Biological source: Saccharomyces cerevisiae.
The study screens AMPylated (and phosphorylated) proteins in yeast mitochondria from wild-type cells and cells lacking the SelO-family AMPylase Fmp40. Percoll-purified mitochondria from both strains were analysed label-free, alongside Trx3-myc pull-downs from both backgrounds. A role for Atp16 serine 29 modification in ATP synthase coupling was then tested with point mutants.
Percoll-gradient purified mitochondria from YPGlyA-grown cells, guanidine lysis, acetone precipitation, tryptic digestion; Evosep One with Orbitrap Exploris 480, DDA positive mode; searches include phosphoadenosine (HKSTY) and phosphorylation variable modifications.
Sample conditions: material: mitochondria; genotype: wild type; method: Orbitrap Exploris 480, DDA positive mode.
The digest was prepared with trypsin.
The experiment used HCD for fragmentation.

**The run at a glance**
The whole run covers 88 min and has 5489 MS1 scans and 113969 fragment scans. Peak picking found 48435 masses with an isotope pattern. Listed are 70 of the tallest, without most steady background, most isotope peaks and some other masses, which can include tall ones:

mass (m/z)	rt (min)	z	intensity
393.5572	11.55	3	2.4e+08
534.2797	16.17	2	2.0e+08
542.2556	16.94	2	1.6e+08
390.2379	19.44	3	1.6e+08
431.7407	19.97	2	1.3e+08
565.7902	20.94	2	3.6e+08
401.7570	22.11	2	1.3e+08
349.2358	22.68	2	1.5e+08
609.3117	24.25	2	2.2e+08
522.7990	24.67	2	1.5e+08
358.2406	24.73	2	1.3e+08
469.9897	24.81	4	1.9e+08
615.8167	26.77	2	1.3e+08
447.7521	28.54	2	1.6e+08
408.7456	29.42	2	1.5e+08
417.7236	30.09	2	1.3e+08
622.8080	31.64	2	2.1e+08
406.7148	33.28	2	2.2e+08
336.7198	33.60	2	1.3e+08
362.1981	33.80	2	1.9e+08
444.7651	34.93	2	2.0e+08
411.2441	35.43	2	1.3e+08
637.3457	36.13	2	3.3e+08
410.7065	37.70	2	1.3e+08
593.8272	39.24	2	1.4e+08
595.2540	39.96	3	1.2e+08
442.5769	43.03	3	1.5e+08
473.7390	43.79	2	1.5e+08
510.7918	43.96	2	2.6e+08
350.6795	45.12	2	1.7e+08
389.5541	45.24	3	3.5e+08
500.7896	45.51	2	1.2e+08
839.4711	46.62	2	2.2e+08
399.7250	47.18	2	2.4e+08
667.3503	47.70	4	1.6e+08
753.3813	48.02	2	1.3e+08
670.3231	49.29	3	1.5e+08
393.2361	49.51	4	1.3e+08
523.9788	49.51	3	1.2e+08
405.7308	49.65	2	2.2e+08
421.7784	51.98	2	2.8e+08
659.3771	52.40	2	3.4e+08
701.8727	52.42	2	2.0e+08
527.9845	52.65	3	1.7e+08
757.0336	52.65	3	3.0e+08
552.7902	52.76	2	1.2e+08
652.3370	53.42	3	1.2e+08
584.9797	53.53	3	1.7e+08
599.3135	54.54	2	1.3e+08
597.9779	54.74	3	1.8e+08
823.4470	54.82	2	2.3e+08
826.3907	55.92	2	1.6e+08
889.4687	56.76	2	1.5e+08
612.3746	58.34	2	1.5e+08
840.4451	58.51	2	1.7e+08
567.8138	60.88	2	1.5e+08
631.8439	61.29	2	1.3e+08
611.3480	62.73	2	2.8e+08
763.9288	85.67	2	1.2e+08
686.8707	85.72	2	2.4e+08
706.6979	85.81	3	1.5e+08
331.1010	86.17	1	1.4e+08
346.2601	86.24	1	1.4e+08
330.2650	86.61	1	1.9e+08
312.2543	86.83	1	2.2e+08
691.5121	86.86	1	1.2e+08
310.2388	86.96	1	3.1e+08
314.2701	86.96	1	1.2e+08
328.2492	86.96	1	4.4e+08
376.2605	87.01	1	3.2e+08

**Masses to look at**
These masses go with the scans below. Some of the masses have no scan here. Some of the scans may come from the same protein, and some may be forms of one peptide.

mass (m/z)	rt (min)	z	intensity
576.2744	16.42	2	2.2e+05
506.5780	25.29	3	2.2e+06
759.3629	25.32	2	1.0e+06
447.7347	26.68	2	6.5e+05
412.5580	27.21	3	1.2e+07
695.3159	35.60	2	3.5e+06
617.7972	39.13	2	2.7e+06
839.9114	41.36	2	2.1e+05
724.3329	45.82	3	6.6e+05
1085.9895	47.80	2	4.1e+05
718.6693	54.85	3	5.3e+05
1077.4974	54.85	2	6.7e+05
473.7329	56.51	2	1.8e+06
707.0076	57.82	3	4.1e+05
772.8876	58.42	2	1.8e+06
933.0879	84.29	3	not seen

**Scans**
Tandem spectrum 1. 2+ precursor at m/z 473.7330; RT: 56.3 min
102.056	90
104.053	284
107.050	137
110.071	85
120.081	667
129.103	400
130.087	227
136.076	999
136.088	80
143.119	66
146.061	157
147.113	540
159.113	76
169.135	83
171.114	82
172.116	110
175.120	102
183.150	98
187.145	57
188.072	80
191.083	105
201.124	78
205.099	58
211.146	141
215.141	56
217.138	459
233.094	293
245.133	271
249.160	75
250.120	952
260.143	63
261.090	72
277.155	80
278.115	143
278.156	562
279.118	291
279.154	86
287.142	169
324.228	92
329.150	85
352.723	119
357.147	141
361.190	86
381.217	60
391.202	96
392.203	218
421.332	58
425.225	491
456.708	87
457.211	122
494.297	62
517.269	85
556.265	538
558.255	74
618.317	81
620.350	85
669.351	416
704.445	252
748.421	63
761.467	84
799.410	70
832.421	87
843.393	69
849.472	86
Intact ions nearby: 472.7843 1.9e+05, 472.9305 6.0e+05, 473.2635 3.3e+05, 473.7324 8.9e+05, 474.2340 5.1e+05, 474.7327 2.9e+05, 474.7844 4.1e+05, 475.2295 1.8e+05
Peptide call: NYLMFMK
P(correct): 0.99
Assignments: 147.11 (y1) | 278.16 (y2) | 425.23 (y3) | 556.27 (y4) | 669.35 (y5) | 832.42 (y6) | 278.12 (b2) | 391.20 (b3) | 129.10 (y1-18) | 130.09 (y1-17) | 260.14 (y2-18) | 261.09 (b2-17) | 250.12 (a2) | 217.14 (internal LM-28) | 245.13 (internal LM) | 249.16 (internal YL-28) | 277.16 (internal YL) | 279.12 (internal MF) | 392.20 (internal LMF) | 104.05 (imm(M)) | 120.08 (imm(F)) | 136.08 (imm(Y))

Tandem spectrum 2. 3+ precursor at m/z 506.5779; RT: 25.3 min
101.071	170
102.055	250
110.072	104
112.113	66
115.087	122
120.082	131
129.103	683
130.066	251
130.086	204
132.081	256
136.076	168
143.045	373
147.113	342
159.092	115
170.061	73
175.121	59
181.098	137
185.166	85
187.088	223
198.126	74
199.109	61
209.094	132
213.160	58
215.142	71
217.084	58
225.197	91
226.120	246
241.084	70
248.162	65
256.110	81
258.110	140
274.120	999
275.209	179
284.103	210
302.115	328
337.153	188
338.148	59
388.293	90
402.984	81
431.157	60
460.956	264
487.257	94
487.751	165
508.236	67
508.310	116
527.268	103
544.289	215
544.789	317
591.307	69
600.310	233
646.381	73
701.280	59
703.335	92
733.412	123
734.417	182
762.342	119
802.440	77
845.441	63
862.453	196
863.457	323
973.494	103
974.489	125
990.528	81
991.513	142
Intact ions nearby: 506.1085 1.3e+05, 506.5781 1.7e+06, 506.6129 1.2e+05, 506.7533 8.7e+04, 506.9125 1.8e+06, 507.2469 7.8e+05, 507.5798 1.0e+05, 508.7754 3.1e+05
Peptide call: DWEPQESEELKK
P(correct): 0.99
Assignments: 147.11 (y1) | 275.21 (y2) | 388.29 (y3) | 646.38 (y5) | 733.41 (y6) | 862.45 (y7) | 544.29 (y9^2) | 302.12 (b2) | 431.16 (b3) | 129.10 (y1-18) | 130.09 (y1-17) | 973.49 (y8-17) | 284.10 (b2-18) | 274.12 (a2) | 101.07 (imm(Q)) | 102.06 (imm(E)) | 159.09 (imm(W)) | 974.49 (y8-17 13C)

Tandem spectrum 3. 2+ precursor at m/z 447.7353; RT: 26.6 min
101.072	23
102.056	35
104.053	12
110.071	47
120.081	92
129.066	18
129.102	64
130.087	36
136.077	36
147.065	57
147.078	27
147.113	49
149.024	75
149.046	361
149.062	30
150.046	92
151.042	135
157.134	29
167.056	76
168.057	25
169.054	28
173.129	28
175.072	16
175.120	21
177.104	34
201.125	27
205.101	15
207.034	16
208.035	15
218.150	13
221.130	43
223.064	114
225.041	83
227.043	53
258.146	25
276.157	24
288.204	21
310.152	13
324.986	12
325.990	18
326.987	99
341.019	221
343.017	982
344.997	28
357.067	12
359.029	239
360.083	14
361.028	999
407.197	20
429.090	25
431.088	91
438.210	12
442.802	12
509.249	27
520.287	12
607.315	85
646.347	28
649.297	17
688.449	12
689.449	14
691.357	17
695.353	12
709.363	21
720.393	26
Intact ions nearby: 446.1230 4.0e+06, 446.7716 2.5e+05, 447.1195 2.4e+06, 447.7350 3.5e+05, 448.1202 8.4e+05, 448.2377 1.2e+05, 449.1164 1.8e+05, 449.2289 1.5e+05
Peptide call: SSISLMEK
P(correct): 0.90
Assignments: 147.11 (y1) | 276.16 (y2) | 407.20 (y3) | 520.29 (y4) | 607.32 (y5) | 720.39 (y6) | 175.07 (b2) | 129.10 (y1-18) | 130.09 (y1-17) | 258.15 (y2-18) | 147.08 (a2) | 102.06 (imm(E)) | 104.05 (imm(M))

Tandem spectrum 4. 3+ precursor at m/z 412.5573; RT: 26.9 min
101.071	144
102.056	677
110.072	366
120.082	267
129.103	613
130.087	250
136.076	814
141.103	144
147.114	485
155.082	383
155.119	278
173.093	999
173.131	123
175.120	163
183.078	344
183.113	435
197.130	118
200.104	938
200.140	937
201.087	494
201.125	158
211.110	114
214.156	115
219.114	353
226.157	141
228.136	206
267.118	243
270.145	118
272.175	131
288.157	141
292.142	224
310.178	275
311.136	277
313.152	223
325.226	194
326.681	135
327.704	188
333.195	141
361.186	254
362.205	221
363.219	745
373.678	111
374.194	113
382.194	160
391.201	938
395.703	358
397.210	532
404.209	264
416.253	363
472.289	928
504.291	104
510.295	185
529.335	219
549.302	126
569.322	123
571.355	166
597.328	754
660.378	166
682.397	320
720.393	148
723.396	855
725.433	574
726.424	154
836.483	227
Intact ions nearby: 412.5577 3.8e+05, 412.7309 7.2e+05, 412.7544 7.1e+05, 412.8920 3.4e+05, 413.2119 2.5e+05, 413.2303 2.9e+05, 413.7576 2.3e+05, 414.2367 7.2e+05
Peptide call: AEAQLPGHVWK
P(correct): 0.99
Assignments: 147.11 (y1) | 333.20 (y2) | 569.32 (y4) | 723.40 (y6) | 362.21 (y6^2) | 836.48 (y7) | 201.09 (b2) | 129.10 (y1-18) | 130.09 (y1-17) | 183.08 (b2-18) | 173.09 (a2) | 292.14 (internal PGH) | 101.07 (imm(Q)) | 102.06 (imm(E)) | 110.07 (imm(H))

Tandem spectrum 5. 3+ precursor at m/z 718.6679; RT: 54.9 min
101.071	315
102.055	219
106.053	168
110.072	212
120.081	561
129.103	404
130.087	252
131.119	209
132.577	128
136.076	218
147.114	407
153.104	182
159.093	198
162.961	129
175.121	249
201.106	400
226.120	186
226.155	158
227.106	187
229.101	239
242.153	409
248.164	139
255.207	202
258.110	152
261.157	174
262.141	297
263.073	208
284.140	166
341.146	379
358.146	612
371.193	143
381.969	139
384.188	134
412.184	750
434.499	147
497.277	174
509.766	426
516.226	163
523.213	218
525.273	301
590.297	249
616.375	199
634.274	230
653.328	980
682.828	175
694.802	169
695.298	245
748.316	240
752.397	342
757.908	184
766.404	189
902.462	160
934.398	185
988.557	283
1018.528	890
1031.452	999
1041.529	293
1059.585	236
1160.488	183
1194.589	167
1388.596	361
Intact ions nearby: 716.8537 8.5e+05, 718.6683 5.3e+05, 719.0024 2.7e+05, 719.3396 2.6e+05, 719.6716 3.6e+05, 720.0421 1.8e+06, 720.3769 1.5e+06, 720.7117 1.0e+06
Peptide call: LQPENAIPMEPWNGEADDK
P(correct): 0.99
Assignments: 147.11 (y1) | 262.14 (y2) | 634.27 (y6) | 748.32 (y7) | 934.40 (y8) | 1031.45 (y9) | 516.23 (y9^2) | 1160.49 (y10) | 1388.60 (y12) | 694.80 (y12^2) | 242.15 (b2) | 653.33 (b6) | 766.40 (b7) | 129.10 (y1-18) | 130.09 (y1-17) | 258.11 (internal GEA) | 341.15 (internal PEN) | 358.15 (internal PME) | 412.18 (internal PENA) | 525.27 (internal PENAI) | 101.07 (imm(Q)) | 102.06 (imm(E)) | 159.09 (imm(W)) | 695.30 (y12^2 13C)

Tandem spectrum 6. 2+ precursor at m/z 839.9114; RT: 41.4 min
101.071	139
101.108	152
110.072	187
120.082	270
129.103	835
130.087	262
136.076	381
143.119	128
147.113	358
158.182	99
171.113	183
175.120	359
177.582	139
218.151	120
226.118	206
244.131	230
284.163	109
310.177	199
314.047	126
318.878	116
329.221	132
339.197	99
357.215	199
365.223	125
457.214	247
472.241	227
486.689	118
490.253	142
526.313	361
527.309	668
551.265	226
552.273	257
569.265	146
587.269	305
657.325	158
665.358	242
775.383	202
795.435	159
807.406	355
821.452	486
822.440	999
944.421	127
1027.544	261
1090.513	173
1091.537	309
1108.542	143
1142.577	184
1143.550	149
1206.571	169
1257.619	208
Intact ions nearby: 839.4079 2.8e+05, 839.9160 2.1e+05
Peptide call: KDIDN[+0.9840]GYTLSLM[+15.9949]YK picked at isotope +1
P(correct): 0.90
Assignments: 147.11 (y1) | 310.18 (y2) | 457.21 (y3) | 657.33 (y5) | 1091.54 (y9) | 1206.57 (y10) | 244.13 (b2) | 357.22 (b3) | 472.24 (b4) | 587.27 (b5) | 129.10 (y1-18) | 130.09 (y1-17) | 1027.54 (y9-64) | 1142.58 (y10-64) | 226.12 (b2-18) | 569.27 (b5-18) | 1090.51 (b10-18) | 101.11 (a1) | 329.22 (a3) | 807.41 (prec-64^2) | 136.08 (imm(Y))

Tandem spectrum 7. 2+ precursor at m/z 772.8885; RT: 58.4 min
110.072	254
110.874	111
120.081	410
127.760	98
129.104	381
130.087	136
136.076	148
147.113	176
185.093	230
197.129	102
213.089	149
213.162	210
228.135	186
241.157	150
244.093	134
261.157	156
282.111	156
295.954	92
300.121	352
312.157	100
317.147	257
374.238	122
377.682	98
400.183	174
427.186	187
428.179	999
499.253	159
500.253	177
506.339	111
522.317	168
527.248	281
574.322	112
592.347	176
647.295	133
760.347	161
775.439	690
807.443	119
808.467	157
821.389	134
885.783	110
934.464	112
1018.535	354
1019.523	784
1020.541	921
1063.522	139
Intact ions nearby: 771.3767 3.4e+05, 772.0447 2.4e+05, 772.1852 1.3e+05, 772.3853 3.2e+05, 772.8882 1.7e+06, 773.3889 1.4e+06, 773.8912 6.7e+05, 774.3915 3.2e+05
Peptide call: PSDQVPDVDAFLNK
P(correct): 0.99
Assignments: 147.11 (y1) | 261.16 (y2) | 374.24 (y3) | 592.35 (y5) | 1018.54 (y9) | 185.09 (b2) | 300.12 (b3) | 428.18 (b4) | 527.25 (b5) | 129.10 (y1-18) | 130.09 (y1-17) | 282.11 (b3-18) | 400.18 (a4) | 499.25 (a5) | 312.16 (internal VPD) | 427.19 (internal PDVD) | 120.08 (imm(F))

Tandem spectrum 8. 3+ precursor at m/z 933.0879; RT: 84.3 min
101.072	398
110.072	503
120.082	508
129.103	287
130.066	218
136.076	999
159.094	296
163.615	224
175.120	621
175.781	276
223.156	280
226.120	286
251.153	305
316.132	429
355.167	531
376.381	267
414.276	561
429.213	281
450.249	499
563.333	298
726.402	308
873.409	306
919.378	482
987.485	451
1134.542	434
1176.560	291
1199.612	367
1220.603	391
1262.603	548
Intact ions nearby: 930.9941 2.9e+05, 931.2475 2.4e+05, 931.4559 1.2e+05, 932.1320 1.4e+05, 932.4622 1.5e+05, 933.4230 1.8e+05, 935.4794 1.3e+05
Peptide call: WELNDM[+15.9949]NPQEVYQFNM[+15.9949]YIAGFR
P(correct): 0.90
Assignments: 175.12 (y1) | 450.25 (y4) | 563.33 (y5) | 726.40 (y6) | 987.49 (y8) | 1134.54 (y9) | 1262.60 (y10) | 316.13 (b2) | 429.21 (b3) | 919.38 (b7) | 226.12 (internal PQ) | 101.07 (imm(Q)) | 120.08 (imm(F)) | 136.08 (imm(Y)) | 159.09 (imm(W))

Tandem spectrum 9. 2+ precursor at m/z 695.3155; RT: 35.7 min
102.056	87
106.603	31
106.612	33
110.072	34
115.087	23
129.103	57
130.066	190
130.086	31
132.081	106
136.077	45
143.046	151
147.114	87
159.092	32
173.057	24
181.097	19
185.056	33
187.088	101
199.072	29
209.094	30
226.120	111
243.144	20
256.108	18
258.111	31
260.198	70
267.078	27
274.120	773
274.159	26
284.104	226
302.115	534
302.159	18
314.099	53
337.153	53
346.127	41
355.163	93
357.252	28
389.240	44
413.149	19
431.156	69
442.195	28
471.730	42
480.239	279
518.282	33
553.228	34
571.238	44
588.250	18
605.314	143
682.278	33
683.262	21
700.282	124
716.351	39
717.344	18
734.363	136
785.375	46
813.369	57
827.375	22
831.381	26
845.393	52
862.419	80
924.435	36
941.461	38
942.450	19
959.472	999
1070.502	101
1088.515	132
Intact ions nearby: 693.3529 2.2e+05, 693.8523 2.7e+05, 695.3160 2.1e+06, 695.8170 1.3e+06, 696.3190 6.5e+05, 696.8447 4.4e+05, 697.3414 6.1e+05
Relative to scan 2, this peptide measures about 128.10 Da lighter. The peaks in common include scan 2's b2, b3 and y1. Shifted by that mass, divided by the ion's charge: that scan's y3 to 260.20 (y2 here), y5 to 518.28 (y4 here), y6 to 605.31 (y5 here), y7 to 734.36 (y6 here), y9^2 to 480.24 (y8^2 here).
Peptide call: DWEPQESEELK
P(correct): 0.99
Assignments: 147.11 (y1) | 260.20 (y2) | 389.24 (y3) | 518.28 (y4) | 605.31 (y5) | 734.36 (y6) | 862.42 (y7) | 959.47 (y8) | 480.24 (y8^2) | 1088.52 (y9) | 302.12 (b2) | 431.16 (b3) | 129.10 (y1-18) | 130.09 (y1-17) | 716.35 (y6-18) | 717.34 (y6-17) | 845.39 (y7-17) | 941.46 (y8-18) | 942.45 (y8-17) | 471.73 (y8-17^2) | 1070.50 (y9-18) | 284.10 (b2-18) | 413.15 (b3-18) | 274.12 (a2) | 226.12 (internal PQ) | 258.11 (internal QE) | 337.15 (internal EPQ-18) | 346.13 (internal ESE) | 355.16 (internal EPQ) | 442.20 (internal PQES) | 571.24 (internal PQESE) | 700.28 (internal PQESEE) | 102.06 (imm(E)) | 159.09 (imm(W))

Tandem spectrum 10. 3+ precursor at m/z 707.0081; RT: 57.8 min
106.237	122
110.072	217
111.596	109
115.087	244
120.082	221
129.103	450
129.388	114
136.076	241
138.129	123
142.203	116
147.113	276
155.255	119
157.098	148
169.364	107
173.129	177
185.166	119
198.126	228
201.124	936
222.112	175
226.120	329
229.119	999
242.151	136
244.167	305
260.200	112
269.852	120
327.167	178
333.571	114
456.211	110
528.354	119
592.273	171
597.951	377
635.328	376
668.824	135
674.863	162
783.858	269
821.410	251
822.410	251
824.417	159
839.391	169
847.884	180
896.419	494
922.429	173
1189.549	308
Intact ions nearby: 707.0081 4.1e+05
Peptide call: DLVPQTEFSGSHWFQNAR
P(correct): 0.90
Assignments: 635.33 (y5) | 821.41 (y6) | 1189.55 (y10) | 668.82 (y11^2) | 783.86 (y13^2) | 847.88 (y14^2) | 896.42 (y15^2) | 597.95 (y15^3) | 229.12 (b2) | 839.39 (y14-17^2) | 201.12 (a2) | 198.13 (internal PQ-28) | 226.12 (internal PQ) | 327.17 (internal PQT) | 456.21 (internal PQTE) | 110.07 (imm(H)) | 120.08 (imm(F)) | 822.41 (y6 13C)

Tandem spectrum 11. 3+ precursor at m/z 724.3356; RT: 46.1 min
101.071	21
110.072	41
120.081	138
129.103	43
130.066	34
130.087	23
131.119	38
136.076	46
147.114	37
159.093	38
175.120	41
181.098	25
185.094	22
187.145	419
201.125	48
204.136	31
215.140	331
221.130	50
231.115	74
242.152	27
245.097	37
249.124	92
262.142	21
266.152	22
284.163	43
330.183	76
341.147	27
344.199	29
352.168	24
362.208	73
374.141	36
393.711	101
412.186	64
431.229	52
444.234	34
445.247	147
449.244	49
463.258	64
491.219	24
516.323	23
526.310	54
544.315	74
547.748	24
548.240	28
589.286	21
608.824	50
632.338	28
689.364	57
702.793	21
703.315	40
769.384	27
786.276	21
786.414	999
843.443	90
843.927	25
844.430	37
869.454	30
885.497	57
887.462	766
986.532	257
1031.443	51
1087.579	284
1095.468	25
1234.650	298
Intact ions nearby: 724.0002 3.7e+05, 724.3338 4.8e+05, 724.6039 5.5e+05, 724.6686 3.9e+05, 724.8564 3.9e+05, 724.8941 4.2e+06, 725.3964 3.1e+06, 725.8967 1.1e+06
Peptide call: LQPENAIPM[+15.9949]EPWNGEADDK picked at isotope +1
P(correct): 0.35
Assignments: 147.11 (y1) | 262.14 (y2) | 1031.44 (y9) | 702.79 (y12^2) | 242.15 (b2) | 129.10 (y1-18) | 130.09 (y1-17) | 101.07 (imm(Q)) | 159.09 (imm(W))

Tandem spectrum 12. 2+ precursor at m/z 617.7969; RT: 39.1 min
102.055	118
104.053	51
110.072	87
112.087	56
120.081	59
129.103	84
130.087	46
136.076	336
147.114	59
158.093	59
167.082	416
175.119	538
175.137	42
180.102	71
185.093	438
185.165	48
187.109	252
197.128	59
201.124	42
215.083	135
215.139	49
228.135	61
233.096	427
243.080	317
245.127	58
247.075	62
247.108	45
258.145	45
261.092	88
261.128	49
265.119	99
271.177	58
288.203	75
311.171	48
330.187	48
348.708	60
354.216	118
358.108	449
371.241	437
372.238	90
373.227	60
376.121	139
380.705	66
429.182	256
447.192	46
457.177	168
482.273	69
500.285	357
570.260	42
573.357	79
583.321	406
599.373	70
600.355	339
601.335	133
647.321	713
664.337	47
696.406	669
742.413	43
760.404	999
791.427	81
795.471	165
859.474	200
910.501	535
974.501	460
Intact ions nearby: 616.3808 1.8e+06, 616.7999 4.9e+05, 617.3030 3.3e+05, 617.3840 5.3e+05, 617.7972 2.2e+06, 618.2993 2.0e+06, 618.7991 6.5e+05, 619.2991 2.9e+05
Peptide call: EMDVLM[+15.9949]EPVR
P(correct): 0.99
Assignments: 175.12 (y1) | 371.24 (y3) | 500.29 (y4) | 647.32 (y5) | 760.40 (y6) | 380.71 (y6^2) | 859.47 (y7) | 974.50 (y8) | 261.09 (b2) | 376.12 (b3) | 158.09 (y1-17) | 354.22 (y3-17) | 482.27 (y4-18) | 583.32 (y5-64) | 696.41 (y6-64) | 348.71 (y6-64^2) | 795.47 (y7-64) | 910.50 (y8-64) | 243.08 (b2-18) | 358.11 (b3-18) | 457.18 (b4-18) | 570.26 (b5-18) | 102.06 (a1) | 233.10 (a2) | 197.13 (internal PV) | 247.08 (internal MD) | 261.13 (internal LM[+15.9949]) | 104.05 (imm(M)) | 112.09 (imm(R-17))

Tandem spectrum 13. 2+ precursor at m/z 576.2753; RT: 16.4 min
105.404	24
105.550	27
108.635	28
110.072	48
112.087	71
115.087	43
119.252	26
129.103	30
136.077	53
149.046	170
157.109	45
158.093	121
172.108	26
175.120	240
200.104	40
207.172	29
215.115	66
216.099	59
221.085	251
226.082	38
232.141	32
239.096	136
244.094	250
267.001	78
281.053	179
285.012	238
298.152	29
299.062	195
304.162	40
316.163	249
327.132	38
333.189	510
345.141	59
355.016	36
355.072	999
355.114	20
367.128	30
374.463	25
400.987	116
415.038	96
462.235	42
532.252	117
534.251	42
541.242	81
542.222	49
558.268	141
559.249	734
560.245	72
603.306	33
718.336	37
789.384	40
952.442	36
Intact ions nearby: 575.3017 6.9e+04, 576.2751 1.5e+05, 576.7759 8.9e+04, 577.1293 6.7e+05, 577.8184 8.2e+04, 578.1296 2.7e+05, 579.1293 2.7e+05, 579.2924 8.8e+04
Peptide call: AQYAN[+0.9840]AIDER
P(correct): 0.65
Assignments: 175.12 (y1) | 304.16 (y2) | 603.31 (y5) | 718.34 (y6) | 789.38 (y7) | 952.44 (y8) | 200.10 (b2) | 157.11 (y1-18) | 158.09 (y1-17) | 172.11 (a2) | 112.09 (imm(R-17)) | 136.08 (imm(Y))

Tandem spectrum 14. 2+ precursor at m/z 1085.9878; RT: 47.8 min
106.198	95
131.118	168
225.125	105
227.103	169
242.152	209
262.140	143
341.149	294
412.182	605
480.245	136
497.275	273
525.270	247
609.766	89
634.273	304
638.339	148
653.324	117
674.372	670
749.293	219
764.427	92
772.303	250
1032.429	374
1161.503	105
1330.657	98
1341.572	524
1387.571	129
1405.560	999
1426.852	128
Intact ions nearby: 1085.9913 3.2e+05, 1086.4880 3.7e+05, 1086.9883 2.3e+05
Against scan 5, this peptide measures about 16.98 Da heavier. Shared peaks include scan 5's b2, b6, y2 and y6. Moved by the same mass: that scan's y12 to 1405.56.
Peptide call: LQPENAIPM[+15.9949]EPWN[+0.9840]GEADDK
P(correct): 0.90
Assignments: 262.14 (y2) | 634.27 (y6) | 749.29 (y7) | 1032.43 (y9) | 1405.56 (y12) | 242.15 (b2) | 653.32 (b6) | 1387.57 (y12-18) | 225.13 (b2-17) | 341.15 (internal PEN) | 412.18 (internal PENA) | 525.27 (internal PENAI) | 772.30 (internal PM[+15.9949]EPWN[+0.9840])

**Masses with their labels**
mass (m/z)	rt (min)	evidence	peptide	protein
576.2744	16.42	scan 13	AQYAN[+0.9840]AIDER (uncertain)	SHE9, if the peptide is right
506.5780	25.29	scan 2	DWEPQESEELKK	TIM50
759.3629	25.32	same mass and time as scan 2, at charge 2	DWEPQESEELKK	TIM50
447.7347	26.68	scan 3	SSISLMEK	SHE9
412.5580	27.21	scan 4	AEAQLPGHVWK	MSS51
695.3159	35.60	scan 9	DWEPQESEELK	TIM50
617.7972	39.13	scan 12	EMDVLM[+15.9949]EPVR	MSS51
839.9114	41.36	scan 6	KDIDN[+0.9840]GYTLSLM[+15.9949]YK picked at isotope +1	TIM50
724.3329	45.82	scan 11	LQPENAIPM[+15.9949]EPWNGEADDK picked at isotope +1 (only a guess)	TIM50, if the peptide is right
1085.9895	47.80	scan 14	LQPENAIPM[+15.9949]EPWN[+0.9840]GEADDK	TIM50
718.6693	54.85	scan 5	LQPENAIPMEPWNGEADDK	TIM50
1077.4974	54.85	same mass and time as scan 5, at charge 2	LQPENAIPMEPWNGEADDK	TIM50
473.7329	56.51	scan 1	NYLMFMK	TIM50
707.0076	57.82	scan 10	DLVPQTEFSGSHWFQNAR	YDR514C
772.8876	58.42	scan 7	PSDQVPDVDAFLNK	FYV4
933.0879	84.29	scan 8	WELNDM[+15.9949]NPQEVYQFNM[+15.9949]YIAGFR	MSS51

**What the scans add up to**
- Scans 1, 2, 5, 6, 9 and 14: 5 peptides of Mitochondrial import inner membrane translocase subunit TIM50 (TIM50, Q02776). These scans cover residues 134-158, 301-319 and 405-411 of its 476 residues. Scan 11 may belong here too.
- Scans 4, 8 and 12: 3 peptides of Protein MSS51, mitochondrial (MSS51, P32335). These scans cover residues 251-261, 388-397 and 405-426 of its 436 residues.